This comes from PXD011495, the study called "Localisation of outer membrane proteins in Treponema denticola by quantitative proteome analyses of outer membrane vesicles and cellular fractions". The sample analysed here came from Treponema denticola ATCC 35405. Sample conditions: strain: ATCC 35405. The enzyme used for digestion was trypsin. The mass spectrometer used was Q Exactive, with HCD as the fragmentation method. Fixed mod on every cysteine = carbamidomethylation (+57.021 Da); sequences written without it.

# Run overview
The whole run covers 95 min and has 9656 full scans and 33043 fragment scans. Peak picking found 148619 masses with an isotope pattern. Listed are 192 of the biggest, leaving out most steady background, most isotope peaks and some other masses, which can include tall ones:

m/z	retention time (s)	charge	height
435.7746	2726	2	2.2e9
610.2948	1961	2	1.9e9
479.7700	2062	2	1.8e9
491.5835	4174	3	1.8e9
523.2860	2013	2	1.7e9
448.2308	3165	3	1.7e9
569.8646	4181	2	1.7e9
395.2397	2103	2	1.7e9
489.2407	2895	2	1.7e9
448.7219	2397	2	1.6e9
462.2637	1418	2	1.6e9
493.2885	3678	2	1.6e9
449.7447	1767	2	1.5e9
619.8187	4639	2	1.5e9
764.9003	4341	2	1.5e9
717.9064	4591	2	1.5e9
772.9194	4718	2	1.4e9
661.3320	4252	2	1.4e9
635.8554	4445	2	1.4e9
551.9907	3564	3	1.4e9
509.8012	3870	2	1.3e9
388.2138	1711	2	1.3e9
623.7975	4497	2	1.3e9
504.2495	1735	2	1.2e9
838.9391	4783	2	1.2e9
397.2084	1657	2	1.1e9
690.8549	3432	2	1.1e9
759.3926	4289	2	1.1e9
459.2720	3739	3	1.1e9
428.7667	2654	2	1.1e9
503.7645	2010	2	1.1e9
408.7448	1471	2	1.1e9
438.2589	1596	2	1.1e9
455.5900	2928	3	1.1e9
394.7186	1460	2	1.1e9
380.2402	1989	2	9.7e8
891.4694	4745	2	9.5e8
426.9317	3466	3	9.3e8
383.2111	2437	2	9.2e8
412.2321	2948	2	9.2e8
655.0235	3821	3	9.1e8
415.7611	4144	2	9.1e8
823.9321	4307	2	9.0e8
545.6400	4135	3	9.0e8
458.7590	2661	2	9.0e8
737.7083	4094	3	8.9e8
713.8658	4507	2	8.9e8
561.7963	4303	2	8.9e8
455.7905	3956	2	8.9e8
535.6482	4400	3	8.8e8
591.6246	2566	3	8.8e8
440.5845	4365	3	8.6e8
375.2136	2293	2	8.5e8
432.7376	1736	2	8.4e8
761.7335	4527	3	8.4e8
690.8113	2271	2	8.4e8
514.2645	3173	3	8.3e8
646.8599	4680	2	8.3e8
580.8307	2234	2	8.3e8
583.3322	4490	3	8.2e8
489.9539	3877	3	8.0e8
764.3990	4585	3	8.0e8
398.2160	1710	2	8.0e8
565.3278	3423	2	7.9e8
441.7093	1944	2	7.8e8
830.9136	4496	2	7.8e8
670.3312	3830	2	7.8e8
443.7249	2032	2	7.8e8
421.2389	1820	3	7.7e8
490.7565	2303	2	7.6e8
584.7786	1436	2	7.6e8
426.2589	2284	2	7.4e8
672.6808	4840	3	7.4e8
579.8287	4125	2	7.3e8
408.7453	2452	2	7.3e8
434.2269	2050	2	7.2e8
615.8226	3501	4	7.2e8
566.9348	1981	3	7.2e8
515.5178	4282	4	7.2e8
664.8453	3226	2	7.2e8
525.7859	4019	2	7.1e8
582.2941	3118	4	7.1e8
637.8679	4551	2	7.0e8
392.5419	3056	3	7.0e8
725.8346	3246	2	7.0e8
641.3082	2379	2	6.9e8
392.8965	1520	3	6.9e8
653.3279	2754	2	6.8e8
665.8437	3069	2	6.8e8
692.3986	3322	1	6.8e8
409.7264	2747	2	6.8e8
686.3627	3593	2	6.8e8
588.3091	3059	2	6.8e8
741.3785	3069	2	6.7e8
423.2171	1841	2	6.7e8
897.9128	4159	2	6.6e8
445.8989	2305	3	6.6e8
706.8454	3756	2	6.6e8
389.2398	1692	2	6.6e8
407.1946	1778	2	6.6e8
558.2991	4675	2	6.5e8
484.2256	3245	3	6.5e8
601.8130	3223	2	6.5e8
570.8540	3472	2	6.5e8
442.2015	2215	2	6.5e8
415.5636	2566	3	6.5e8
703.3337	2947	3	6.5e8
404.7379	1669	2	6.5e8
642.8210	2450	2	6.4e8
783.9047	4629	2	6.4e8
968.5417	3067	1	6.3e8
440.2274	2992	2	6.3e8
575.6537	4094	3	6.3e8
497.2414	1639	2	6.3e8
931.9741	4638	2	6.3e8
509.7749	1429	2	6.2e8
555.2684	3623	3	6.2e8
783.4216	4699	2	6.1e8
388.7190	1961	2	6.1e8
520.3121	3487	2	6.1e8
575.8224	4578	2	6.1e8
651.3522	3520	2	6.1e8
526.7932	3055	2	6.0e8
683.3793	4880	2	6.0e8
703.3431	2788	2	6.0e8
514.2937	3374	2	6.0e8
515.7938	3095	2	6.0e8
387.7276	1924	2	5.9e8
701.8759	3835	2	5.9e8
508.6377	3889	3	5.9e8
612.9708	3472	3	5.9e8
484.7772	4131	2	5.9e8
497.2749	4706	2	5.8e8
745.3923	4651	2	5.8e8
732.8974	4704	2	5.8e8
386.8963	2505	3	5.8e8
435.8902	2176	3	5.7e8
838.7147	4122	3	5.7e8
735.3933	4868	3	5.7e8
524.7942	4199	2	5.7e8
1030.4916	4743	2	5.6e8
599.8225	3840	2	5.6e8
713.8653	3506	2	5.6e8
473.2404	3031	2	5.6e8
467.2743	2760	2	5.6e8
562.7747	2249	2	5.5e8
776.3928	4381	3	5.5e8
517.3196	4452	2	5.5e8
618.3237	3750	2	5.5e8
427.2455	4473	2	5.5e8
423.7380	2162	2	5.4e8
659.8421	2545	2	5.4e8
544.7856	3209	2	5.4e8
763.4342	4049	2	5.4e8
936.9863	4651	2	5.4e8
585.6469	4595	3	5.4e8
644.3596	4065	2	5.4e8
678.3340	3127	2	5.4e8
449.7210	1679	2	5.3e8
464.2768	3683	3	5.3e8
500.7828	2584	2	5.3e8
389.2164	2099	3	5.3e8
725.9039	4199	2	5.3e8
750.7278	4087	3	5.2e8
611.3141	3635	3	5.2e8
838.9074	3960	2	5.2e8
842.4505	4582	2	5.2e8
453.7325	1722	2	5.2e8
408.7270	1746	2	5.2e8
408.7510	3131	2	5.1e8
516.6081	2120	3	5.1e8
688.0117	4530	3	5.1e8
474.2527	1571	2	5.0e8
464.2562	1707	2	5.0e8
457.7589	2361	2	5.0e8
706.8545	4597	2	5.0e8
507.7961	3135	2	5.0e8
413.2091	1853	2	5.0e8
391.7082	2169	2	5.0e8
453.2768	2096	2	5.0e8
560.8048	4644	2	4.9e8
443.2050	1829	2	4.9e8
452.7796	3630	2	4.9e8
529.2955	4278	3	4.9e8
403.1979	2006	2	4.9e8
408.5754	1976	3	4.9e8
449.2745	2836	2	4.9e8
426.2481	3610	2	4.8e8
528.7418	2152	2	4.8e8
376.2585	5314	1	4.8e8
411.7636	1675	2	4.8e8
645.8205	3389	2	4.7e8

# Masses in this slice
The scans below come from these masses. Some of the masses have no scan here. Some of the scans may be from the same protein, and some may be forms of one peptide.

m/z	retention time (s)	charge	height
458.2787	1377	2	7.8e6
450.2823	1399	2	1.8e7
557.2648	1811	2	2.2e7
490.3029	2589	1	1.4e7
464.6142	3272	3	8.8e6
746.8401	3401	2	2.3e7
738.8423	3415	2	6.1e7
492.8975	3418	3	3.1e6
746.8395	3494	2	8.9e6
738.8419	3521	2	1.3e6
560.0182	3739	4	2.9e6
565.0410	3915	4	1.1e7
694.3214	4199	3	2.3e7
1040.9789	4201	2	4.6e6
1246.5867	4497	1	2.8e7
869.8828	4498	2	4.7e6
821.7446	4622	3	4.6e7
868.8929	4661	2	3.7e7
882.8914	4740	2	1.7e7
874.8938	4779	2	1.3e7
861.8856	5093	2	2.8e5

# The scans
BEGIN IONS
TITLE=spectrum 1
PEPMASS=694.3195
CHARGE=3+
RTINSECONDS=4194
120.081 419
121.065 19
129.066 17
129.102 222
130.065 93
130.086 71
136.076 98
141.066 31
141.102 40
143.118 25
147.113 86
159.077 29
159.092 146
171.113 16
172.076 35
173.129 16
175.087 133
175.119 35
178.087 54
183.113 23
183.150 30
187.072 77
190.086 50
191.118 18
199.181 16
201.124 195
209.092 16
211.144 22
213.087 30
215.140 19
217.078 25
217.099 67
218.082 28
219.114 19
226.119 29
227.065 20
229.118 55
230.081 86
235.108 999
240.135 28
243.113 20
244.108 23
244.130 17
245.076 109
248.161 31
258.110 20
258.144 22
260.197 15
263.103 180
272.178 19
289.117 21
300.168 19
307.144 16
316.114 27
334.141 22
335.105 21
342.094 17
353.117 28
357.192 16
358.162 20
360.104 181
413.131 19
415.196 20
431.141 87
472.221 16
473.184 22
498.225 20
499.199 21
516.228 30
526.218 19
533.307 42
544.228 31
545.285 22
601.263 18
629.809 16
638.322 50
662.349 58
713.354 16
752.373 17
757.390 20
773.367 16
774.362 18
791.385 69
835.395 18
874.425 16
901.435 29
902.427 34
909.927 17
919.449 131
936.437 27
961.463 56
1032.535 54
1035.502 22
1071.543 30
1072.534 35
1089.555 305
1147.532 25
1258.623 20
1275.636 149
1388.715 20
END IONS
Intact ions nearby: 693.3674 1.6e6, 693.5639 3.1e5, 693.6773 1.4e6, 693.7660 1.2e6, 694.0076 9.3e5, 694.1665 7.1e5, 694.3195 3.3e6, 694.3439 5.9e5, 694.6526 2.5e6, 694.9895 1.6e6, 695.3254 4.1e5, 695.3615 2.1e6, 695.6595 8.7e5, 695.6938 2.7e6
Possible sequences:
1) DFADEDLWGIQEERETK 99%
Explained peaks:
m/z 235.11: a2
m/z 120.08: immonium F
m/z 1089.56: y9
m/z 129.10: y1-H2O
m/z 201.12: internal-DL-CO
m/z 360.10: internal-DED
m/z 263.10: b2
m/z 1275.64: y10
m/z 159.09: immonium W
m/z 919.45: y7
m/z 245.08: internal-DE
m/z 431.14: internal-ADED
m/z 147.11: y1
m/z 187.07: internal-AD
m/z 130.09: y1-NH3
m/z 791.39: y6
m/z 662.35: y5
m/z 229.12: internal-DL
m/z 1032.54: y8
m/z 638.32: y10²⁺
m/z 533.31: y4
m/z 1072.53: y9-NH3
m/z 902.43: y7-NH3
m/z 248.16: y2
m/z 1071.54: y9-H2O
m/z 159.08: internal-AD-CO
m/z 901.44: y7-H2O
m/z 316.11: internal-ADE
m/z 143.12: internal-GI-CO
m/z 244.11: internal-WG
m/z 545.29: y9²⁺
m/z 334.14: b3
m/z 258.11: internal-QE
m/z 227.07: internal-DE-H2O
m/z 358.16: internal-EDL
m/z 1388.72: y11
m/z 415.20: internal-DLW
m/z 219.11: internal-FA
m/z 191.12: internal-FA-CO
m/z 774.36: y6-NH3
m/z 342.09: internal-DED-H2O
m/z 752.37: y12²⁺
m/z 909.93: y15²⁺
m/z 629.81: y10-NH3²⁺
m/z 472.22: internal-DLWG
m/z 357.19: internal-LWG
m/z 171.11: internal-GI

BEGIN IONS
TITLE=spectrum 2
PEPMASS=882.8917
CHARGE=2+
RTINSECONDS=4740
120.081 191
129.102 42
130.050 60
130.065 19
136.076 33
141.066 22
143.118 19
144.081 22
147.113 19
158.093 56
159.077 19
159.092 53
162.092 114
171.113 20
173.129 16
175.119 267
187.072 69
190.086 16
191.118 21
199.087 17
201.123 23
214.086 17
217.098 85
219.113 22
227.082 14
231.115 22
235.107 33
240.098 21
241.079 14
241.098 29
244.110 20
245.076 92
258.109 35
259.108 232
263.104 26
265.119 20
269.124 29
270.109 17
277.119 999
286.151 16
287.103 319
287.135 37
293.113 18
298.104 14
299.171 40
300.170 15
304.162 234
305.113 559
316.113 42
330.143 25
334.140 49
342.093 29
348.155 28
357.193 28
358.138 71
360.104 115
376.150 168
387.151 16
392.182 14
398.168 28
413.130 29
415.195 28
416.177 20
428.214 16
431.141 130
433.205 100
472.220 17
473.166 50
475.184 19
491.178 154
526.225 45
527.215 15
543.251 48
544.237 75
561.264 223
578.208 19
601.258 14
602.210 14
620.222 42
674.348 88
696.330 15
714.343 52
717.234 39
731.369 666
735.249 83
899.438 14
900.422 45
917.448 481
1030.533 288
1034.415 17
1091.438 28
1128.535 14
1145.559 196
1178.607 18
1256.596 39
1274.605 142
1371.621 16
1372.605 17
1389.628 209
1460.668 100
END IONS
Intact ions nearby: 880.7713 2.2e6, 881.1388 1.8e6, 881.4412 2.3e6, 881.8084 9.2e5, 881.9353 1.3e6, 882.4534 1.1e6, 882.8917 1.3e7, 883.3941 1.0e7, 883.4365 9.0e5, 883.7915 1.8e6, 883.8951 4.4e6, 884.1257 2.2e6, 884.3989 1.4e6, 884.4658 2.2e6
Possible sequences:
1) [+42.0106]-DFADEDLWGIQEER 85%
2) another sequence or form 15%
Explained peaks:
m/z 277.12: a2
m/z 731.37: y6
m/z 305.11: b2
m/z 917.45: y7
m/z 287.10: b2-H2O
m/z 1030.53: y8
m/z 175.12: y1
m/z 304.16: y2
m/z 561.26: y4
m/z 1389.63: y11
m/z 1145.56: y9
m/z 120.08: immonium F
m/z 376.15: b3
m/z 491.18: b4
m/z 1274.61: y10
m/z 431.14: internal-ADED
m/z 360.10: internal-DED
m/z 433.21: y3
m/z 1460.67: y12
m/z 245.08: internal-DE
m/z 674.35: y5
m/z 735.25: b6
m/z 544.24: y4-NH3
m/z 358.14: b3-H2O
m/z 187.07: internal-AD
m/z 130.05: a1
m/z 158.09: y1-NH3
m/z 159.09: immonium W
m/z 714.34: y6-NH3
m/z 473.17: b4-H2O
m/z 334.14: internal-FAD
m/z 543.25: y4-H2O
m/z 900.42: y7-NH3
m/z 316.11: internal-ADE
m/z 620.22: b5
m/z 299.17: internal-GIQ
m/z 1256.60: y10-H2O
m/z 717.23: b6-H2O
m/z 287.14: y2-NH3
m/z 258.11: internal-QE
m/z 342.09: internal-DED-H2O
m/z 348.16: a3
m/z 415.20: y3-H2O
m/z 1091.44: b9
m/z 357.19: internal-LWG
m/z 219.11: internal-FA
m/z 191.12: internal-FA-CO
m/z 240.10: internal-QE-H2O
m/z 244.11: internal-WG
m/z 416.18: y3-NH3
m/z 171.11: internal-GI
m/z 143.12: internal-GI-CO
m/z 159.08: internal-AD-CO
m/z 472.22: internal-DLWG
m/z 1372.61: y11-NH3
m/z 1034.42: b8
m/z 428.21: internal-GIQE
m/z 1371.62: y11-H2O
m/z 387.15: internal-QEE
m/z 286.15: y2-H2O
m/z 300.17: internal-LW
m/z 602.21: b5-H2O
m/z 899.44: y7-H2O
m/z 298.10: internal-ADE-H2O
m/z 1128.54: y9-NH3

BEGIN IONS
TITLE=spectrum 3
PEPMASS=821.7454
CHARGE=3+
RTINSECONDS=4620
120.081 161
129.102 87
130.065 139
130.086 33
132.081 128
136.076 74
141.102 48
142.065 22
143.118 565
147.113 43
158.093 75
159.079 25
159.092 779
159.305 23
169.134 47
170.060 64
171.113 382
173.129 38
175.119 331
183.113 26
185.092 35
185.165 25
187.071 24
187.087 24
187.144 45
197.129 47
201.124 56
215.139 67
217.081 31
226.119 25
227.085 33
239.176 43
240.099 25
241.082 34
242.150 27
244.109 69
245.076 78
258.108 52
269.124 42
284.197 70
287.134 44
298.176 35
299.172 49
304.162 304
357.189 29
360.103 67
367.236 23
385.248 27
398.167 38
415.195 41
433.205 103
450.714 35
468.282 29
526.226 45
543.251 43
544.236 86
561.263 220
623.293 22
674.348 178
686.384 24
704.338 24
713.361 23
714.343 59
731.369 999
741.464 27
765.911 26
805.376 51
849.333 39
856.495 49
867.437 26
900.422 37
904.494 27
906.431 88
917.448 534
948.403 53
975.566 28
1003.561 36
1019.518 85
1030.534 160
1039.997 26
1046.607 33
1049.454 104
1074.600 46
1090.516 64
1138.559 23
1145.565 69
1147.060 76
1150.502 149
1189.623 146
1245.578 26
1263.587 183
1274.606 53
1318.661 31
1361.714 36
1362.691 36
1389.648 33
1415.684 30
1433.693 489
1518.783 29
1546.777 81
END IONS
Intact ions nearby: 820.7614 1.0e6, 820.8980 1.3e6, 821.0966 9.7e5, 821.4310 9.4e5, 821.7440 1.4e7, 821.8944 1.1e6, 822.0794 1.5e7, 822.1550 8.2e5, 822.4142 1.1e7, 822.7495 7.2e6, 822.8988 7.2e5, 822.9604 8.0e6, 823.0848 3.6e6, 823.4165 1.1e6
Against scan 2, the neutral mass is about 698.45 Da heavier. Shared peaks include that scan's y3, y4, y5, y6, y7, y8, y9 and y10. Shifted by that mass: that scan's b2 to 1003.56 (b9 here), b3 to 1074.60 (b10 here), b4 to 1189.62 (b11 here), b5 to 1318.66 (b12 here), b6 to 1433.69 (b13 here).
Possible sequences:
1) AVLTTVRDFADEDLWGIQEER 99%
Explained peaks:
m/z 731.37: y6
m/z 159.09: immonium W
m/z 143.12: a2
m/z 917.45: y7
m/z 1433.69: b13
m/z 171.11: b2
m/z 175.12: y1
m/z 304.16: y2
m/z 561.26: y4
m/z 674.35: y5
m/z 120.08: immonium F
m/z 1030.53: y8
m/z 1189.62: b11
m/z 433.21: y3
m/z 544.24: y4-NH3
m/z 1546.78: b14
m/z 245.08: internal-DE
m/z 1147.06: y19²⁺
m/z 158.09: y1-NH3
m/z 284.20: b3
m/z 244.11: internal-WG
m/z 1145.57: y9
m/z 360.10: internal-DED
m/z 215.14: internal-LT
m/z 1090.52: y18²⁺
m/z 714.34: y6-NH3
m/z 201.12: internal-TV
m/z 1274.61: y10
m/z 258.11: internal-QE
m/z 856.50: b8
m/z 299.17: internal-GIQ
m/z 197.13: internal-LT-H2O
m/z 1074.60: b10
m/z 187.14: internal-LT-CO
m/z 287.13: y2-NH3
m/z 543.25: y4-H2O
m/z 415.20: y3-H2O
m/z 173.13: internal-TV-CO
m/z 900.42: y7-NH3
m/z 1003.56: b9
m/z 450.71: y7-NH3²⁺
m/z 1046.61: a10
m/z 217.08: internal-DE-CO
m/z 1318.66: b12
m/z 1415.68: b13-H2O
m/z 468.28: b5-H2O
m/z 1518.78: a14
m/z 975.57: a9
m/z 741.46: b7
m/z 242.15: internal-IQ
m/z 385.25: b4
m/z 1040.00: y17²⁺
m/z 183.11: internal-TV-H2O
m/z 240.10: internal-QE-H2O
m/z 187.07: internal-AD
m/z 713.36: y6-H2O
m/z 367.24: b4-H2O

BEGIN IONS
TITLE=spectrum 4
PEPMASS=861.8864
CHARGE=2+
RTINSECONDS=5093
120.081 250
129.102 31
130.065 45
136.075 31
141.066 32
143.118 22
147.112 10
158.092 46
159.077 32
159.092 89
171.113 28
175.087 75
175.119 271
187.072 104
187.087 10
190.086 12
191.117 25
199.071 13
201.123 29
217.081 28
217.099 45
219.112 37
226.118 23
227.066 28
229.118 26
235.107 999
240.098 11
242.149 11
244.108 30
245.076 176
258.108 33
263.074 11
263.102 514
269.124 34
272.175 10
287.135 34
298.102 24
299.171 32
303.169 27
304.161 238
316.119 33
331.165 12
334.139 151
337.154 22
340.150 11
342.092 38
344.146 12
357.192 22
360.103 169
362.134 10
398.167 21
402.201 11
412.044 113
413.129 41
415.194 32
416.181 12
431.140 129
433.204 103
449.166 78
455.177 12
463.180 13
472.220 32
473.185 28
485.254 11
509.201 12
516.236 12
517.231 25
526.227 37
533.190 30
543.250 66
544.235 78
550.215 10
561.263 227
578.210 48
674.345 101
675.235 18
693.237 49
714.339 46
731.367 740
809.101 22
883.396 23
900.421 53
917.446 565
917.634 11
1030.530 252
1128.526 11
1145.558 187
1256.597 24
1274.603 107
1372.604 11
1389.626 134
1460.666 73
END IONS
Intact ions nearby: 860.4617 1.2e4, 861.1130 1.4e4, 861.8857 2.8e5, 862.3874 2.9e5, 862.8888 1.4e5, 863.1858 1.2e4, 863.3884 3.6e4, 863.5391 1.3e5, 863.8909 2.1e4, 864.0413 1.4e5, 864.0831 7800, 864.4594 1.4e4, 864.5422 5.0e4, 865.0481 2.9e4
Relative to scan 2, the neutral mass is about 42.01 Da lighter. Recurring here: that scan's y5, y6, y7, y8, y9, y10, y11 and y12. Moved by the same mass: that scan's b2 to 263.10, b3 to 334.14, b4 to 449.17, b5 to 578.21, b6 to 693.24.
Possible sequences:
1) DFADEDLWGIQEER 99%
Explained peaks:
m/z 235.11: a2
m/z 731.37: y6
m/z 917.45: y7
m/z 263.10: b2
m/z 175.12: y1
m/z 1030.53: y8
m/z 120.08: immonium F
m/z 304.16: y2
m/z 561.26: y4
m/z 1145.56: y9
m/z 245.08: internal-DE
m/z 360.10: internal-DED
m/z 334.14: b3
m/z 1389.63: y11
m/z 431.14: internal-ADED
m/z 1274.60: y10
m/z 187.07: internal-AD
m/z 433.20: y3
m/z 674.35: y5
m/z 159.09: immonium W
m/z 544.24: y4-NH3
m/z 449.17: b4
m/z 1460.67: y12
m/z 543.25: y4-H2O
m/z 900.42: y7-NH3
m/z 693.24: b6
m/z 578.21: b5
m/z 158.09: y1-NH3
m/z 714.34: y6-NH3
m/z 342.09: internal-DED-H2O
m/z 219.11: internal-FA
m/z 287.14: y2-NH3
m/z 258.11: internal-QE
m/z 159.08: internal-AD-CO
m/z 472.22: internal-DLWG
m/z 415.19: y3-H2O
m/z 299.17: internal-GIQ
m/z 244.11: internal-WG
m/z 201.12: internal-DL-CO
m/z 171.11: internal-GI
m/z 217.08: internal-DE-CO
m/z 227.07: internal-DE-H2O
m/z 473.19: internal-DEDL
m/z 229.12: internal-DL
m/z 191.12: internal-FA-CO
m/z 1256.60: y10-H2O
m/z 357.19: internal-LWG
m/z 143.12: internal-GI-CO
m/z 463.18: internal-FADE
m/z 416.18: y3-NH3
m/z 1372.60: y11-NH3
m/z 242.15: internal-IQ
m/z 240.10: internal-QE-H2O
m/z 1128.53: y9-NH3
m/z 550.22: a5

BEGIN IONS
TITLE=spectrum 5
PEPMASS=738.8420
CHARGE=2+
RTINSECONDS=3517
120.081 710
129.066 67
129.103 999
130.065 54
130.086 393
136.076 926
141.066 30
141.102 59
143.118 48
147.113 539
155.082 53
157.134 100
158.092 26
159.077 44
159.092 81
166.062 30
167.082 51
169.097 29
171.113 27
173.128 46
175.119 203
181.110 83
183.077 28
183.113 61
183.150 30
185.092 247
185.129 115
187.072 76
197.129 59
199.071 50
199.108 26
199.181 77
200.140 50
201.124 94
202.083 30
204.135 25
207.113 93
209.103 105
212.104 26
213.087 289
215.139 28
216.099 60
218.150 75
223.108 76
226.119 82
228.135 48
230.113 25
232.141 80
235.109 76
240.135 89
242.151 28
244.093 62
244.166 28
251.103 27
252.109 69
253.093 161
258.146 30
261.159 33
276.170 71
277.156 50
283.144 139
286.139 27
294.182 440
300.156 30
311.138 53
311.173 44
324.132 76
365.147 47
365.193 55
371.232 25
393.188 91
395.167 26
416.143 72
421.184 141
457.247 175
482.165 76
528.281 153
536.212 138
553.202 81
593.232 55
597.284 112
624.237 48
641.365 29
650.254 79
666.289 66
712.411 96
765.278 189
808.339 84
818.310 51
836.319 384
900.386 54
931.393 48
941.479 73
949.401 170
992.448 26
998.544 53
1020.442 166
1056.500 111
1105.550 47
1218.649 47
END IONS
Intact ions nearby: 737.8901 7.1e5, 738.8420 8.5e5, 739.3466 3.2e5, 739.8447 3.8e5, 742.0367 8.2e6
Possible sequences:
1) [+26.0157]-DAAHDGGDAIAYFK 85%
2) another sequence or form 15%
Explained peaks:
m/z 129.10: y1-H2O
m/z 136.08: immonium Y
m/z 120.08: immonium F
m/z 147.11: y1
m/z 294.18: y2
m/z 130.09: y1-NH3
m/z 836.32: b9
m/z 213.09: b2
m/z 185.09: a2
m/z 765.28: b8
m/z 457.25: y3
m/z 949.40: b10
m/z 1020.44: b11
m/z 253.09: internal-HD
m/z 528.28: y4
m/z 421.18: b4
m/z 283.14: internal-YF-CO
m/z 536.21: b5
m/z 185.13: internal-AI
m/z 597.28: y11²⁺
m/z 1056.50: y10
m/z 209.10: internal-AH
m/z 157.13: internal-AI-CO
m/z 207.11: internal-AY-CO
m/z 393.19: a4
m/z 181.11: internal-AH-CO
m/z 650.25: b7
m/z 187.07: internal-DA
m/z 324.13: internal-AHD
m/z 235.11: internal-AY
m/z 941.48: y9
m/z 276.17: y2-H2O
m/z 244.09: internal-GDA
m/z 593.23: b6
m/z 311.14: internal-YF
m/z 818.31: b9-H2O
m/z 277.16: y2-NH3
m/z 931.39: b10-H2O
m/z 159.08: internal-DA-CO
m/z 300.16: internal-DAI
m/z 641.37: y5
m/z 992.45: a11
m/z 395.17: internal-AAHD

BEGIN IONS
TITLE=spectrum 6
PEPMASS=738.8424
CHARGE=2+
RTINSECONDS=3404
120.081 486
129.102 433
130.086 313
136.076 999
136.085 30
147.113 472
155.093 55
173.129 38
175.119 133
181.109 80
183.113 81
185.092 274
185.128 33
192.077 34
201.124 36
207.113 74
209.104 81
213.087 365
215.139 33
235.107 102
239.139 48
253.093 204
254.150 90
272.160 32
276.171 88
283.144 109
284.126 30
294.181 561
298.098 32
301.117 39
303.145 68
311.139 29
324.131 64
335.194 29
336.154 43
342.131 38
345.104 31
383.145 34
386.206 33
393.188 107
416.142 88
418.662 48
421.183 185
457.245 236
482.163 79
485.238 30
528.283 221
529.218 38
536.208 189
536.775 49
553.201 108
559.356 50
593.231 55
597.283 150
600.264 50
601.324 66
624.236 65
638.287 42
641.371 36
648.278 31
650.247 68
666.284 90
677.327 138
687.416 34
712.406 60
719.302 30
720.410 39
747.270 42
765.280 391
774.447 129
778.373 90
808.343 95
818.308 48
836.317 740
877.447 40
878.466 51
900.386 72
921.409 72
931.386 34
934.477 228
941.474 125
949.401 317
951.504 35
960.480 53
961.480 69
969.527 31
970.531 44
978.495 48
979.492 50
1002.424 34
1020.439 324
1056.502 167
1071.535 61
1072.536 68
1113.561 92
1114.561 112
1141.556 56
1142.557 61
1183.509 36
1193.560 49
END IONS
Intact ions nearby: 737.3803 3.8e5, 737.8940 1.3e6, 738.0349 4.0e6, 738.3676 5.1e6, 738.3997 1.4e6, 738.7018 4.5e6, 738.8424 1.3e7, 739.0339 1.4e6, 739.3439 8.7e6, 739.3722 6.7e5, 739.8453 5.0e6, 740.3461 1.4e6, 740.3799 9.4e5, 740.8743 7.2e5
Same precursor as scan 5, but 2 min earlier. Shared peaks include that scan's y1, y2, y3, y4, y5, y9, y10 and y11²⁺.
Possible sequences:
1) [+26.0157]-DAAHDGGDAIAYFK 85%
2) another sequence or form 15%
Explained peaks:
m/z 136.08: immonium Y
m/z 836.32: b9
m/z 294.18: y2
m/z 120.08: immonium F
m/z 147.11: y1
m/z 129.10: y1-H2O
m/z 765.28: b8
m/z 213.09: b2
m/z 1020.44: b11
m/z 949.40: b10
m/z 130.09: y1-NH3
m/z 185.09: a2
m/z 457.25: y3
m/z 528.28: y4
m/z 253.09: internal-HD
m/z 536.21: b5
m/z 421.18: b4
m/z 1056.50: y10
m/z 597.28: y11²⁺
m/z 941.47: y9
m/z 283.14: internal-YF-CO
m/z 393.19: a4
m/z 235.11: internal-AY
m/z 276.17: y2-H2O
m/z 209.10: internal-AH
m/z 181.11: internal-AH-CO
m/z 207.11: internal-AY-CO
m/z 921.41: a10
m/z 650.25: b7
m/z 324.13: internal-AHD
m/z 712.41: y6
m/z 593.23: b6
m/z 1193.56: y11
m/z 418.66: b9²⁺
m/z 818.31: b9-H2O
m/z 747.27: b8-H2O
m/z 301.12: internal-GGDA
m/z 641.37: y5
m/z 1183.51: b12
m/z 931.39: b10-H2O
m/z 1002.42: b11-H2O
m/z 383.15: b8²⁺
m/z 185.13: internal-AI
m/z 345.10: internal-DGGD
m/z 284.13: b3
m/z 311.14: internal-YF

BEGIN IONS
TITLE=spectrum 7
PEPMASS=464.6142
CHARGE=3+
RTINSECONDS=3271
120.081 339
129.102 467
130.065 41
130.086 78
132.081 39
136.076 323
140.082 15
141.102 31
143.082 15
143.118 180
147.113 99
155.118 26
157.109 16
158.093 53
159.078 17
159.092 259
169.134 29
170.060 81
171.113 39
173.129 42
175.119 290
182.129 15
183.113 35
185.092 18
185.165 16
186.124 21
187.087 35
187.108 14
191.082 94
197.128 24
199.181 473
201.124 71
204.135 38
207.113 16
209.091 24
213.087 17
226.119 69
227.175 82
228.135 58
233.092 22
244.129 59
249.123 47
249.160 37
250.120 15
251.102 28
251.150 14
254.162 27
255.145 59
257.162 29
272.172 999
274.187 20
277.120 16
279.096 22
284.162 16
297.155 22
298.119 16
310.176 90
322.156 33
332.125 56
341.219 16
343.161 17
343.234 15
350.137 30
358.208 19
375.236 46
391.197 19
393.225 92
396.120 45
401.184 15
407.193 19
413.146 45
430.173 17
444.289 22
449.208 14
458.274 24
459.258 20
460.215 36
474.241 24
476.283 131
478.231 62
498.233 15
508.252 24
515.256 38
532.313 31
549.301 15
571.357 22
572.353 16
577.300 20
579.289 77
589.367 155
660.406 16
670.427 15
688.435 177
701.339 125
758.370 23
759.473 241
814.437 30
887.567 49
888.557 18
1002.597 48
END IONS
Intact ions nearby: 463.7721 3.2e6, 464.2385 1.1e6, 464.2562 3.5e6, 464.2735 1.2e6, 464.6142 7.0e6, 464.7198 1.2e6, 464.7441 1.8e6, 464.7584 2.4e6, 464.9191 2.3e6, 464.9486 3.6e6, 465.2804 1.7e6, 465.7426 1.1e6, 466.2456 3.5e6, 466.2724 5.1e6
Possible sequences:
1) IIYDKAVLTTVR 99%
Explained peaks:
m/z 199.18: a2
m/z 136.08: immonium Y
m/z 175.12: y1
m/z 759.47: y7
m/z 688.44: y6
m/z 589.37: y5
m/z 476.28: y4
m/z 227.18: b2
m/z 478.23: internal-YDKA
m/z 158.09: y1-NH3
m/z 887.57: y8
m/z 1002.60: y9
m/z 375.24: y3
m/z 257.16: y2-NH3
m/z 458.27: y4-H2O
m/z 571.36: y5-H2O
m/z 444.29: y8²⁺
m/z 459.26: y4-NH3
m/z 274.19: y2
m/z 358.21: y3-NH3
m/z 407.19: internal-YDK
m/z 157.11: y1-H2O
m/z 670.43: y6-H2O

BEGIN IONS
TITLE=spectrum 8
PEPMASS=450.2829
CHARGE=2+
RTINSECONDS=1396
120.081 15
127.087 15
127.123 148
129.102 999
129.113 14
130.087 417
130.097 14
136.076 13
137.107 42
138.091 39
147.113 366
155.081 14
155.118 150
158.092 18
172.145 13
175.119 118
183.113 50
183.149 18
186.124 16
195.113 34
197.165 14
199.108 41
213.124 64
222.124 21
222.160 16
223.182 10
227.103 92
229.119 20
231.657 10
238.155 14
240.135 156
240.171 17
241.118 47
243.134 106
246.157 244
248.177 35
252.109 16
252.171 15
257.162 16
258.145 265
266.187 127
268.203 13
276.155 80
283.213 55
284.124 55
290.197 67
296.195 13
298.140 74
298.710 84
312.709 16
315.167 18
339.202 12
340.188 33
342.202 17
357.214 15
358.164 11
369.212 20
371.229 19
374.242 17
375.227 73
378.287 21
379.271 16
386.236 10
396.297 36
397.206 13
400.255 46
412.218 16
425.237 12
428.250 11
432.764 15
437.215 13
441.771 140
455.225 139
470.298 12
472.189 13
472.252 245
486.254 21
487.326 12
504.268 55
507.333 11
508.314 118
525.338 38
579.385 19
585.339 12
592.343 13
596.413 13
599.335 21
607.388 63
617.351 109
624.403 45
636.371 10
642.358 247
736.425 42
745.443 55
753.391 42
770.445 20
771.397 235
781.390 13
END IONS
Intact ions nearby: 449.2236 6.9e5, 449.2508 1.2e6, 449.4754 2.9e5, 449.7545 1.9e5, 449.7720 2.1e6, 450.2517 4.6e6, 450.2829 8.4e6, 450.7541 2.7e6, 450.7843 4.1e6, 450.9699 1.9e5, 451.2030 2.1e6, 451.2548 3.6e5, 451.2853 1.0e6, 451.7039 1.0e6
Possible sequences:
1) [+26.0157]-KKIEVEK 90%
Explained peaks:
m/z 129.10: y1-H2O
m/z 130.09: y1-NH3
m/z 147.11: y1
m/z 258.15: y2-H2O
m/z 155.12: b1
m/z 127.12: a1
m/z 441.77: precursor-NH3²⁺
m/z 266.19: b2-NH3
m/z 508.31: b4-NH3
m/z 617.35: y5
m/z 276.16: y2
m/z 375.23: y3
m/z 607.39: b5-NH3
m/z 283.21: b2
m/z 504.27: y4
m/z 745.44: y6
m/z 624.40: b5
m/z 736.43: b6-NH3
m/z 525.34: b4
m/z 396.30: b3
m/z 599.34: y5-H2O
m/z 378.29: b3-H2O
m/z 486.25: y4-H2O
m/z 371.23: internal-KIE
m/z 342.20: internal-IEV
m/z 379.27: b3-NH3
m/z 312.71: b5²⁺
m/z 357.21: y3-H2O
m/z 596.41: a5
m/z 470.30: internal-KIEV
m/z 358.16: internal-EVE
m/z 507.33: b4-H2O

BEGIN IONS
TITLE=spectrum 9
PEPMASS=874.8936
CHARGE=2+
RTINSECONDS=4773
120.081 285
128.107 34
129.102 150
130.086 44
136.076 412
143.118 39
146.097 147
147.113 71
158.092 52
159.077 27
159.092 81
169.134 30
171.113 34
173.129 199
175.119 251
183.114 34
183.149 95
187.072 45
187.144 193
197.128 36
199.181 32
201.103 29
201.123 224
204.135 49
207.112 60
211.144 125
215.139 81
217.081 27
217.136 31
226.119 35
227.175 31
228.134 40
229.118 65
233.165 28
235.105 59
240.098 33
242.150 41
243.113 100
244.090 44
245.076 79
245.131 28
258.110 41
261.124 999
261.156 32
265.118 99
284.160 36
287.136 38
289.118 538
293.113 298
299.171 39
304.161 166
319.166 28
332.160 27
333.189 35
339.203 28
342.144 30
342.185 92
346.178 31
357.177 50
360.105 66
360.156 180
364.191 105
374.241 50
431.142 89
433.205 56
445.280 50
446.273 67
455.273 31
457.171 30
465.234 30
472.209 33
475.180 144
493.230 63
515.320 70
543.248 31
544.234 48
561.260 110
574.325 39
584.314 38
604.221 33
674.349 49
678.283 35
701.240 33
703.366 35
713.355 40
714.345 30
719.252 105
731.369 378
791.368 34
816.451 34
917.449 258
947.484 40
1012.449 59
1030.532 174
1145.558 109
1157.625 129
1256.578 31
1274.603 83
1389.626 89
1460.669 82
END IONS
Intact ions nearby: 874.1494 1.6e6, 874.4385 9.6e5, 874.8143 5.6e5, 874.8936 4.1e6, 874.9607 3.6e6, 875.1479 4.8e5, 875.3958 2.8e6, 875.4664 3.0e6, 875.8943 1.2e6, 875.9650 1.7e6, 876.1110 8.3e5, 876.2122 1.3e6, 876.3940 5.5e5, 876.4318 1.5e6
Compared with scan 4, this peptide measures about 26.01 Da heavier. Shared peaks include scan 4's y5, y6, y7, y8, y9, y10, y11 and y12. Moved by the same mass: scan 4's b2 to 289.12, b3 to 360.16, b4 to 475.18, b5 to 604.22, b6 to 719.25.
Possible sequences:
1) [+26.0157]-DFADEDLWGIQEER 85%
2) another sequence or form 15%
Explained peaks:
m/z 261.12: a2
m/z 289.12: b2
m/z 731.37: y6
m/z 120.08: immonium F
m/z 917.45: y7
m/z 175.12: y1
m/z 201.12: internal-DL-CO
m/z 360.16: b3
m/z 1030.53: y8
m/z 304.16: y2
m/z 475.18: b4
m/z 561.26: y4
m/z 1145.56: y9
m/z 719.25: b6
m/z 1389.63: y11
m/z 431.14: internal-ADED
m/z 1274.60: y10
m/z 1460.67: y12
m/z 159.09: immonium W
m/z 245.08: internal-DE
m/z 360.11: internal-DED
m/z 229.12: internal-DL
m/z 433.21: y3
m/z 158.09: y1-NH3
m/z 674.35: y5
m/z 544.23: y4-NH3
m/z 187.07: internal-AD
m/z 242.15: internal-IQ
m/z 258.11: internal-QE
m/z 713.36: y6-H2O
m/z 143.12: internal-GI-CO
m/z 299.17: internal-GIQ
m/z 287.14: y2-NH3
m/z 171.11: internal-GI
m/z 240.10: internal-QE-H2O
m/z 604.22: b5
m/z 701.24: b6-H2O
m/z 543.25: y4-H2O
m/z 457.17: b4-H2O
m/z 714.35: y6-NH3
m/z 342.14: b3-H2O
m/z 332.16: a3
m/z 217.08: internal-DE-CO
m/z 159.08: internal-AD-CO

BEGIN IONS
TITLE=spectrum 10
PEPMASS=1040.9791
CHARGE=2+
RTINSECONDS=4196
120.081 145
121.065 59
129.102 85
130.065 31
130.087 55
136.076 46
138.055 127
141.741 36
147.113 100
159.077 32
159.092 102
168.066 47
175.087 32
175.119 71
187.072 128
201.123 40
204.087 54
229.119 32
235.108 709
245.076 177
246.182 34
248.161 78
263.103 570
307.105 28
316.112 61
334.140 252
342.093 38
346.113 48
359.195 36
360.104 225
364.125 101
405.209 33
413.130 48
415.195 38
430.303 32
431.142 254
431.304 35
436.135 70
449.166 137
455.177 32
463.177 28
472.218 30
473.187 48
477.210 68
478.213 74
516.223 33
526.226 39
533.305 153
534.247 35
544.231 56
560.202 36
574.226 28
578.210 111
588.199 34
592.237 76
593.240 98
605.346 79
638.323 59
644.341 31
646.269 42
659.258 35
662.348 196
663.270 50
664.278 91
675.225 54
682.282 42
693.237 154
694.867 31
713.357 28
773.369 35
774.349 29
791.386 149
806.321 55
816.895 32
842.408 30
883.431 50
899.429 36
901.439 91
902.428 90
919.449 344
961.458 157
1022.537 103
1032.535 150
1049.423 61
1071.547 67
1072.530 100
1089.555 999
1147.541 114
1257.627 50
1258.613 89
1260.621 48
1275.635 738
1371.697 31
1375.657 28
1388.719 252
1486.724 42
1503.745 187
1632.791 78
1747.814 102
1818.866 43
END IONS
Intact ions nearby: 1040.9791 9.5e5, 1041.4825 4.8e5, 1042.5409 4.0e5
The same neutral mass as scan 1, at another charge and at about the same time. Recurring here: that scan's y5, y6, y7, y8, y9, y10, y10²⁺ and y11.
Possible sequences:
1) DFADEDLWGIQEERETK 99%
Explained peaks:
m/z 1089.56: y9
m/z 1275.64: y10
m/z 235.11: a2
m/z 263.10: b2
m/z 919.45: y7
m/z 431.14: internal-ADED
m/z 334.14: b3
m/z 1388.72: y11
m/z 360.10: internal-DED
m/z 662.35: y5
m/z 1503.75: y12
m/z 245.08: internal-DE
m/z 693.24: b6
m/z 533.31: y4
m/z 1032.54: y8
m/z 791.39: y6
m/z 120.08: immonium F
m/z 449.17: b4
m/z 187.07: internal-AD
m/z 578.21: b5
m/z 1747.81: y14
m/z 159.09: immonium W
m/z 147.11: y1
m/z 1072.53: y9-NH3
m/z 901.44: y7-H2O
m/z 902.43: y7-NH3
m/z 1258.61: y10-NH3
m/z 129.10: y1-H2O
m/z 248.16: y2
m/z 1632.79: y13
m/z 1071.55: y9-H2O
m/z 1049.42: b9
m/z 316.11: internal-ADE
m/z 638.32: y10²⁺
m/z 806.32: b7
m/z 130.09: y1-NH3
m/z 675.23: b6-H2O
m/z 1257.63: y10-H2O
m/z 473.19: internal-DEDL
m/z 1818.87: y15
m/z 1486.72: y12-NH3
m/z 201.12: internal-DL-CO
m/z 415.20: internal-DLW
m/z 342.09: internal-DED-H2O
m/z 359.20: y3-H2O
m/z 560.20: b5-H2O
m/z 159.08: internal-AD-CO
m/z 229.12: internal-DL
m/z 816.90: y13²⁺
m/z 1371.70: y11-NH3
m/z 694.87: y11²⁺
m/z 644.34: y5-H2O
m/z 472.22: internal-DLWG

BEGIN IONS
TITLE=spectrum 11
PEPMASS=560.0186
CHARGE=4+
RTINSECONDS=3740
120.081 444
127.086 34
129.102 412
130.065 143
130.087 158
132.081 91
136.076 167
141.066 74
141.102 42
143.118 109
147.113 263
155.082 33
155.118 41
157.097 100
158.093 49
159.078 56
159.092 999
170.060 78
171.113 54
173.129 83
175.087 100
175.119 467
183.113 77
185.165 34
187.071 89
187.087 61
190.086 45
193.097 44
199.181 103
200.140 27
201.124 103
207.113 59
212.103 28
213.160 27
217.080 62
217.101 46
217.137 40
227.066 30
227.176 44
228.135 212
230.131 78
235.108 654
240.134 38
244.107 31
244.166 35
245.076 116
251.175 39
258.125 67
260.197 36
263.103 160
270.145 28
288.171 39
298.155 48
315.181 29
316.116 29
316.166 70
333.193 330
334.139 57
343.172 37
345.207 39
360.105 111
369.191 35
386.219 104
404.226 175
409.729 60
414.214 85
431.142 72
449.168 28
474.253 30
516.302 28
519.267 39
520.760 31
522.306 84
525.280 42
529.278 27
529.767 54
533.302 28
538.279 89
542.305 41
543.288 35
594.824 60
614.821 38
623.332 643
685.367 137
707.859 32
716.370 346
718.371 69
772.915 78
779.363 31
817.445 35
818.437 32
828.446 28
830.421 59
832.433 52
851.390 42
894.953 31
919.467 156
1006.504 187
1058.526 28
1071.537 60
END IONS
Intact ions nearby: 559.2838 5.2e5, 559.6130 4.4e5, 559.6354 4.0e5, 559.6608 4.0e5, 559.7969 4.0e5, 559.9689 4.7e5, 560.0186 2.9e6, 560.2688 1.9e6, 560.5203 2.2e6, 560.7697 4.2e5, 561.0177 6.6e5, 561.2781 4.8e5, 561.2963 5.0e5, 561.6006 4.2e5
Against scan 10, this peptide measures about 156.10 Da heavier. The peaks in common include scan 10's b2, b3 and b4. Shifted by that mass, divided by the ion's charge: that scan's y10²⁺ to 716.37 (y11²⁺ here), y11²⁺ to 772.92 (y12²⁺ here), y13²⁺ to 894.95 (y14²⁺ here).
Possible sequences:
1) DFADEDLWGIQEERETKR 99%
Explained peaks:
m/z 159.09: immonium W
m/z 235.11: a2
m/z 623.33: y10²⁺
m/z 175.12: y1
m/z 120.08: immonium F
m/z 716.37: y11²⁺
m/z 263.10: b2
m/z 245.08: internal-DE
m/z 360.11: internal-DED
m/z 143.12: internal-GI-CO
m/z 187.07: internal-AD
m/z 538.28: y8²⁺
m/z 772.92: y12²⁺
m/z 431.14: internal-ADED
m/z 409.73: y6²⁺
m/z 594.82: y9²⁺
m/z 830.42: y13²⁺
m/z 334.14: b3
m/z 159.08: internal-AD-CO
m/z 171.11: internal-GI
m/z 529.77: y8-NH3²⁺
m/z 158.09: y1-NH3
m/z 345.21: y5²⁺
m/z 614.82: y10-NH3²⁺
m/z 707.86: y11-NH3²⁺
m/z 244.11: internal-WG
m/z 894.95: y14²⁺
m/z 474.25: y7²⁺
m/z 227.07: internal-DE-H2O
m/z 316.12: internal-ADE
m/z 533.30: y4
m/z 1058.53: y8-NH3
m/z 449.17: b4
m/z 529.28: y8-H2O²⁺

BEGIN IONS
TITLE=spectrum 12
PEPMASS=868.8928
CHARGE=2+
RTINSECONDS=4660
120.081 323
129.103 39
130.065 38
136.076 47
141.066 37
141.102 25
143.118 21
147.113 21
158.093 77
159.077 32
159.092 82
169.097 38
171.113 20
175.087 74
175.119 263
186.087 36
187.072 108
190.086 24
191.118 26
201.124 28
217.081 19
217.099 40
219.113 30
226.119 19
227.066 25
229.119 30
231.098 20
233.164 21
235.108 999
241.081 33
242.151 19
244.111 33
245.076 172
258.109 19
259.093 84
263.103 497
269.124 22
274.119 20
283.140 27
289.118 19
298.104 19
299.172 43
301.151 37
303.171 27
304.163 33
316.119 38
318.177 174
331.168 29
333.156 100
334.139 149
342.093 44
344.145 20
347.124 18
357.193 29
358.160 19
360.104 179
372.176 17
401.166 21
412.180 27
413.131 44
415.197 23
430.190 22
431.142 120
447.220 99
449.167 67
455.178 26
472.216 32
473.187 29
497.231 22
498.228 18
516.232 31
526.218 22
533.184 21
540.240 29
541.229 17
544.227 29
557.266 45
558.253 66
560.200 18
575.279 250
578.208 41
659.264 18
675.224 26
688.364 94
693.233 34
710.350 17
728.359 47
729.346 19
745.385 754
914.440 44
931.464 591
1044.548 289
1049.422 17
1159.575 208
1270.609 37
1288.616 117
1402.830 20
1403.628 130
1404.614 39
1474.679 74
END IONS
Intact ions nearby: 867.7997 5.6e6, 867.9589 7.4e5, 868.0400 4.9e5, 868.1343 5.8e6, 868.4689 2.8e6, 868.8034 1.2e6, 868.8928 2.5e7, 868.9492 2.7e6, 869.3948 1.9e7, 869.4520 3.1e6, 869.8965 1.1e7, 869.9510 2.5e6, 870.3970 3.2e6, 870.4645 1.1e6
Compared with scan 4, the neutral mass is about 14.01 Da heavier. Shared peaks include that scan's b2, b3, b4, b5, b6 and y1. Shifted by that mass: scan 4's y2 to 318.18, y3 to 447.22, y4 to 575.28, y5 to 688.36, y6 to 745.39.
Possible sequences:
1) DFADEDLWGIQEE[+14.0157]R 80%
2) DFADEDLWGIQE[+14.0157]ER 10%
Explained peaks, assuming the first:
m/z 235.11: a2
m/z 745.39: y6
m/z 931.46: y7
m/z 263.10: b2
m/z 120.08: immonium F
m/z 1044.55: y8
m/z 175.12: y1
m/z 575.28: y4
m/z 1159.58: y9
m/z 360.10: internal-DED
m/z 318.18: y2
m/z 245.08: internal-DE
m/z 334.14: b3
m/z 431.14: internal-ADED
m/z 1288.62: y10
m/z 187.07: internal-AD
m/z 447.22: y3
m/z 688.36: y5
m/z 159.09: immonium W
m/z 158.09: y1-NH3
m/z 1474.68: y12
m/z 449.17: b4
m/z 558.25: y4-NH3
m/z 728.36: y6-NH3
m/z 557.27: y4-H2O
m/z 914.44: y7-NH3
m/z 342.09: internal-DED-H2O
m/z 299.17: internal-GIQ
m/z 578.21: b5
m/z 301.15: y2-NH3
m/z 1270.61: y10-H2O
m/z 693.23: b6
m/z 472.22: internal-DLWG
m/z 159.08: internal-AD-CO
m/z 229.12: internal-DL
m/z 219.11: internal-FA
m/z 473.19: internal-DEDL
m/z 357.19: internal-LWG
m/z 201.12: internal-DL-CO
m/z 675.22: b6-H2O
m/z 191.12: internal-FA-CO
m/z 227.07: internal-DE-H2O
m/z 415.20: internal-DLW
m/z 430.19: y3-NH3
m/z 401.17: internal-QEE[+14.0157]
m/z 143.12: internal-GI-CO
m/z 171.11: internal-GI
m/z 217.08: internal-DE-CO
m/z 358.16: internal-EDL
m/z 242.15: internal-IQ
m/z 258.11: internal-QE
m/z 560.20: b5-H2O
m/z 1049.42: b9

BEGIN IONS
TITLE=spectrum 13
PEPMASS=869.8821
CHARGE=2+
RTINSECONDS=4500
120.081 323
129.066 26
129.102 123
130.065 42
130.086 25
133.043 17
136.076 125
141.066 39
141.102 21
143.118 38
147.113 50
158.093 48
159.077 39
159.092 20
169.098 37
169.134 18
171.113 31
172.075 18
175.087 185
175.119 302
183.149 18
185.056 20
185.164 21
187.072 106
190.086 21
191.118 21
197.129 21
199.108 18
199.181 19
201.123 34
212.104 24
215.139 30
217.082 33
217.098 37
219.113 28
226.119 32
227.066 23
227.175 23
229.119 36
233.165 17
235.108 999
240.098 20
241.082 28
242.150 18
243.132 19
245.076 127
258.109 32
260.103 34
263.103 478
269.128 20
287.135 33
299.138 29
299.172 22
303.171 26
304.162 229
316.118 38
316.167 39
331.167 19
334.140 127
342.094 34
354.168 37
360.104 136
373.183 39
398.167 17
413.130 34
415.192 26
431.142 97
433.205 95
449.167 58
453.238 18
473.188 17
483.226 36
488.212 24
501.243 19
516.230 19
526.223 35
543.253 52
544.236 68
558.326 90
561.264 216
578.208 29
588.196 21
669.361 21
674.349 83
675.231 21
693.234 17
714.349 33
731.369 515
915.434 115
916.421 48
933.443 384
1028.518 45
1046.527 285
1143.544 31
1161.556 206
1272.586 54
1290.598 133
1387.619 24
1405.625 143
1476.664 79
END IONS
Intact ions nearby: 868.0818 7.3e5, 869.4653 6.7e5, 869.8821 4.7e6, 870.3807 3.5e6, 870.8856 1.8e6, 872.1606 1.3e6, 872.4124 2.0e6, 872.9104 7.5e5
Relative to scan 4, this peptide measures about 15.99 Da heavier. Shared peaks include scan 4's b5, b6, y1, y2, y3, y4, y5 and y6. Shifted by that mass: scan 4's y7 to 933.44, y8 to 1046.53, y9 to 1161.56, y10 to 1290.60, y11 to 1405.63.
Possible sequences:
1) DFADEDLW[+15.9949]GIQEER 90%
Explained peaks:
m/z 235.11: a2
m/z 731.37: y6
m/z 263.10: b2
m/z 933.44: y7
m/z 120.08: immonium F
m/z 175.12: y1
m/z 1046.53: y8
m/z 304.16: y2
m/z 561.26: y4
m/z 1161.56: y9
m/z 1405.63: y11
m/z 360.10: internal-DED
m/z 1290.60: y10
m/z 245.08: internal-DE
m/z 334.14: b3
m/z 915.43: y7-H2O
m/z 187.07: internal-AD
m/z 431.14: internal-ADED
m/z 433.21: y3
m/z 674.35: y5
m/z 1476.66: y12
m/z 544.24: y4-NH3
m/z 449.17: b4
m/z 1272.59: y10-H2O
m/z 543.25: y4-H2O
m/z 158.09: y1-NH3
m/z 916.42: y7-NH3
m/z 1028.52: y8-H2O
m/z 316.17: internal-LW[+15.9949]
m/z 159.08: internal-AD-CO
m/z 143.12: internal-GI-CO
m/z 229.12: internal-DL
m/z 201.12: internal-DL-CO
m/z 342.09: internal-DED-H2O
m/z 260.10: internal-W[+15.9949]G
m/z 287.14: y2-NH3
m/z 217.08: internal-DE-CO
m/z 714.35: y6-NH3
m/z 258.11: internal-QE
m/z 171.11: internal-GI
m/z 1143.54: y9-H2O
m/z 578.21: b5
m/z 219.11: internal-FA
m/z 415.19: y3-H2O
m/z 488.21: internal-DLW[+15.9949]G
m/z 1387.62: y11-H2O
m/z 227.07: internal-DE-H2O
m/z 299.17: internal-GIQ
m/z 191.12: internal-FA-CO
m/z 675.23: b6-H2O
m/z 159.09: immonium W
m/z 240.10: internal-QE-H2O
m/z 501.24: internal-W[+15.9949]GIQ
m/z 242.15: internal-IQ
m/z 693.23: b6
m/z 473.19: internal-DEDL

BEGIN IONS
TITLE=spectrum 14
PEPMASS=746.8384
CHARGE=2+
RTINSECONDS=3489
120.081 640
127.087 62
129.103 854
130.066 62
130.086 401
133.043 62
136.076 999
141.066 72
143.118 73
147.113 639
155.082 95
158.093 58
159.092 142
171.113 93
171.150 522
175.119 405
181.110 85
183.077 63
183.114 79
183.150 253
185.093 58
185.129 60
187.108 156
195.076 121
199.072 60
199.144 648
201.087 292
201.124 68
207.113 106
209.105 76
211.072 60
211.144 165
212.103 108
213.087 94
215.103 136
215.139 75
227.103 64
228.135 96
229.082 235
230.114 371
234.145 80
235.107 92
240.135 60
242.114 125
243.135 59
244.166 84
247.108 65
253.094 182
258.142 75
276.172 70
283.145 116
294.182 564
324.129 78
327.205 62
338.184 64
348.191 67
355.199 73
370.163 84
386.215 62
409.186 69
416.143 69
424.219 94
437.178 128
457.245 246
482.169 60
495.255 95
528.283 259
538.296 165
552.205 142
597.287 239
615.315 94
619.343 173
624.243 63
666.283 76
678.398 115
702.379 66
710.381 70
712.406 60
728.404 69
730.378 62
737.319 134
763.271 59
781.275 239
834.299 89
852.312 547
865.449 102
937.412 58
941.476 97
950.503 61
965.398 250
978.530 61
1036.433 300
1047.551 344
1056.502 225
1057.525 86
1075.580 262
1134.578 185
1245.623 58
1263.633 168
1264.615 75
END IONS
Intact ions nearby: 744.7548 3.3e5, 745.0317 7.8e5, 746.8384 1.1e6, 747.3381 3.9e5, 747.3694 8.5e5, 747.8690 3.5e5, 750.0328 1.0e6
Against scan 6, this peptide measures about 15.99 Da heavier. Recurring here: scan 6's y1, y2, y3, y4, y6, y9, y10 and y11²⁺. Moved by the same mass: scan 6's b2 to 229.08, b4 to 437.18, b5 to 552.21, b8 to 781.28, b9 to 852.31.
Possible sequences:
1) [+42.0106]-DAAHDGGDAIAYFK 75%
2) another sequence or form 25%
Explained peaks:
m/z 136.08: immonium Y
m/z 129.10: y1-H2O
m/z 120.08: immonium F
m/z 147.11: y1
m/z 294.18: y2
m/z 852.31: b9
m/z 130.09: y1-NH3
m/z 1036.43: b11
m/z 201.09: a2
m/z 528.28: y4
m/z 965.40: b10
m/z 457.25: y3
m/z 781.28: b8
m/z 597.29: y11²⁺
m/z 229.08: b2
m/z 1056.50: y10
m/z 253.09: internal-HD
m/z 552.21: b5
m/z 437.18: b4
m/z 207.11: internal-AY-CO
m/z 941.48: y9
m/z 235.11: internal-AY
m/z 834.30: b9-H2O
m/z 181.11: internal-AH-CO
m/z 324.13: internal-AHD
m/z 209.11: internal-AH
m/z 276.17: y2-H2O
m/z 409.19: a4
m/z 348.19: internal-IAY
m/z 185.13: internal-AI
m/z 712.41: y6
m/z 211.07: b2-H2O
m/z 763.27: b8-H2O

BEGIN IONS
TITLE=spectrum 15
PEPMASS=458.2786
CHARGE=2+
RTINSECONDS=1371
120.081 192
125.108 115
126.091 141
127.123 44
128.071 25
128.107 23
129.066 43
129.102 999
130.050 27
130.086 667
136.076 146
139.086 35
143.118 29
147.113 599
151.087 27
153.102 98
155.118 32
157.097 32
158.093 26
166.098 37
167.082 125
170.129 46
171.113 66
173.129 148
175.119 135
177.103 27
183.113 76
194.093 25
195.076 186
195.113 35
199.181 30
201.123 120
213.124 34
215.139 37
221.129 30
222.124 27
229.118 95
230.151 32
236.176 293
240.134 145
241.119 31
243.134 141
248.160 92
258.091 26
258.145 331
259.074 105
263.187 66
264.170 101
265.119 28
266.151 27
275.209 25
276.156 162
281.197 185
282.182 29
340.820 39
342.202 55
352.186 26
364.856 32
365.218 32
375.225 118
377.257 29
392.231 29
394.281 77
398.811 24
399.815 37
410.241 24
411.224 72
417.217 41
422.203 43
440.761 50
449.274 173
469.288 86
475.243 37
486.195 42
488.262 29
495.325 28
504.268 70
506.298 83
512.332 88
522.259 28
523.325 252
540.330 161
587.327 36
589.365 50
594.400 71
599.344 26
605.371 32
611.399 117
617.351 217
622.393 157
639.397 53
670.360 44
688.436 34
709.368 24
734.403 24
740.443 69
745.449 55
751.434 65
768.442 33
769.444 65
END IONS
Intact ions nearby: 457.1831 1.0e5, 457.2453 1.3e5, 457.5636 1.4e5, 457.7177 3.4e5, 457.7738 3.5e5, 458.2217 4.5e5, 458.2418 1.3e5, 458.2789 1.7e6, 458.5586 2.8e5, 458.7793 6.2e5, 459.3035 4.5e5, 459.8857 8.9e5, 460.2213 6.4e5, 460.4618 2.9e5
Compared with scan 8, the neutral mass is about 15.99 Da heavier. The peaks in common include that scan's y1, y2, y3, y4, y5 and y6. Moved by the same mass: scan 8's b1 to 171.11.
Possible sequences:
1) [+42.0106]-KKIEVEK 90%
Explained peaks:
m/z 129.10: y1-H2O
m/z 130.09: y1-NH3
m/z 147.11: y1
m/z 258.15: y2-H2O
m/z 523.33: b4-H2O
m/z 617.35: y5
m/z 281.20: b2-H2O
m/z 449.27: precursor-H2O²⁺
m/z 276.16: y2
m/z 622.39: b5-H2O
m/z 375.23: y3
m/z 394.28: b3-H2O
m/z 504.27: y4
m/z 171.11: b1
m/z 751.43: b6-H2O
m/z 769.44: b6
m/z 342.20: internal-IEV
m/z 745.45: y6
m/z 143.12: a1
m/z 282.18: b2-NH3
m/z 599.34: y5-H2O

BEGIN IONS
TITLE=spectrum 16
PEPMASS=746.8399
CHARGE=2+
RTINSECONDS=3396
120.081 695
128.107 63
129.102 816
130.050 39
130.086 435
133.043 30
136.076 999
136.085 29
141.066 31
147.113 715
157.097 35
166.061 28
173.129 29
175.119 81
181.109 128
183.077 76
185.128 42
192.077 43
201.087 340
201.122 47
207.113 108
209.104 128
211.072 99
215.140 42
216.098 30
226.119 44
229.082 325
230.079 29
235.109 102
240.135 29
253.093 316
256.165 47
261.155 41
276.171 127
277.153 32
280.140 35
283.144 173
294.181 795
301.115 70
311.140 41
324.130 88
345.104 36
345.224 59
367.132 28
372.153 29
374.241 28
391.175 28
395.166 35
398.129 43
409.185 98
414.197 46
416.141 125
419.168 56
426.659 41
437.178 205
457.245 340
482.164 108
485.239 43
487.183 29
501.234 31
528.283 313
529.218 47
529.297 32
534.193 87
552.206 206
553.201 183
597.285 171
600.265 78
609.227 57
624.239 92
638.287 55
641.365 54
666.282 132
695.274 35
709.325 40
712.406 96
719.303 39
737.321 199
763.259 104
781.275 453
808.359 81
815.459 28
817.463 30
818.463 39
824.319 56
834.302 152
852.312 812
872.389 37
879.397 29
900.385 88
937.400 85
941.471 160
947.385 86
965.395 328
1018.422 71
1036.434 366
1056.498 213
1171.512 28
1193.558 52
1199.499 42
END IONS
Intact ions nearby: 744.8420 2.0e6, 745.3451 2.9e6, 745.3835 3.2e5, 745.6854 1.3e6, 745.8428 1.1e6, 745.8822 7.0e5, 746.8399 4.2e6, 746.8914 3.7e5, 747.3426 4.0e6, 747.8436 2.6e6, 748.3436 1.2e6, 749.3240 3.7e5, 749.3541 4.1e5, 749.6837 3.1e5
Relative to scan 6, this peptide measures about 15.99 Da heavier. Recurring here: that scan's y3, y4, y5, y6, y9, y10, y11 and y11²⁺. Moved by the same mass: that scan's b2 to 229.08, b4 to 437.18, b5 to 552.21, b6 to 609.23, b8 to 781.28.
Possible sequences:
1) [+42.0106]-DAAHDGGDAIAYFK 80%
2) another sequence or form 20%
Explained peaks:
m/z 136.08: immonium Y
m/z 129.10: y1-H2O
m/z 852.31: b9
m/z 294.18: y2
m/z 147.11: y1
m/z 120.08: immonium F
m/z 781.28: b8
m/z 130.09: y1-NH3
m/z 1036.43: b11
m/z 457.25: y3
m/z 201.09: a2
m/z 965.40: b10
m/z 229.08: b2
m/z 253.09: internal-HD
m/z 528.28: y4
m/z 1056.50: y10
m/z 552.21: b5
m/z 437.18: b4
m/z 283.14: internal-YF-CO
m/z 597.29: y11²⁺
m/z 941.47: y9
m/z 834.30: b9-H2O
m/z 209.10: internal-AH
m/z 181.11: internal-AH-CO
m/z 276.17: y2-H2O
m/z 207.11: internal-AY-CO
m/z 763.26: b8-H2O
m/z 235.11: internal-AY
m/z 211.07: b2-H2O
m/z 409.19: a4
m/z 712.41: y6
m/z 324.13: internal-AHD
m/z 534.19: b5-H2O
m/z 947.39: b10-H2O
m/z 937.40: a10
m/z 1018.42: b11-H2O
m/z 301.12: internal-GGDA
m/z 609.23: b6
m/z 419.17: b4-H2O
m/z 824.32: a9
m/z 641.37: y5
m/z 1193.56: y11
m/z 256.17: internal-AIA
m/z 1199.50: b12
m/z 185.13: internal-AI
m/z 426.66: b9²⁺
m/z 311.14: internal-YF
m/z 130.05: a1
m/z 345.10: internal-DGGD
m/z 280.14: internal-AAH
m/z 395.17: internal-AAHD
m/z 277.15: y2-NH3
m/z 230.08: internal-DGG

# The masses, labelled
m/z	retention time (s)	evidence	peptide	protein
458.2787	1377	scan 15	[+42.0106]-KKIEVEK	flaA
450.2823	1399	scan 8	[+26.0157]-KKIEVEK	flaA
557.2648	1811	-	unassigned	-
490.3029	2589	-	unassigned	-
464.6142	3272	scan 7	IIYDKAVLTTVR	flaA
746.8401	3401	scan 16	[+42.0106]-DAAHDGGDAIAYFK (uncertain)	flaA, if the peptide is right
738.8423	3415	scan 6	[+26.0157]-DAAHDGGDAIAYFK	flaA
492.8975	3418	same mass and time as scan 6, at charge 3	[+26.0157]-DAAHDGGDAIAYFK	flaA
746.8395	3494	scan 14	[+42.0106]-DAAHDGGDAIAYFK (uncertain)	flaA, if the peptide is right
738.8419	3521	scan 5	[+26.0157]-DAAHDGGDAIAYFK	flaA
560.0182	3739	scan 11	DFADEDLWGIQEERETKR	flaA
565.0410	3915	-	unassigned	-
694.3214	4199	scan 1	DFADEDLWGIQEERETK	flaA
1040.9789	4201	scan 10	DFADEDLWGIQEERETK	flaA
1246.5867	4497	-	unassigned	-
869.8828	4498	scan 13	DFADEDLW[+15.9949]GIQEER	flaA
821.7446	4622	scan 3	AVLTTVRDFADEDLWGIQEER	flaA
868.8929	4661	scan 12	DFADEDLWGIQEE[+14.0157]R (site uncertain)	flaA
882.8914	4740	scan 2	[+42.0106]-DFADEDLWGIQEER	flaA
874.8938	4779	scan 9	[+26.0157]-DFADEDLWGIQEER	flaA
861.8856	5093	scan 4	DFADEDLWGIQEER	flaA

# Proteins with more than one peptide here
- Scans 1, 2, 3, 4, 5, 6, 7, 8, 9, 10, 11, 12, 13 and 15: 7 peptides of Flagellar filament outer layer protein (flaA, Q73M00). These scans cover residues 264-277 and 281-317 of its 349 residues. Scans 14 and 16 may belong here too.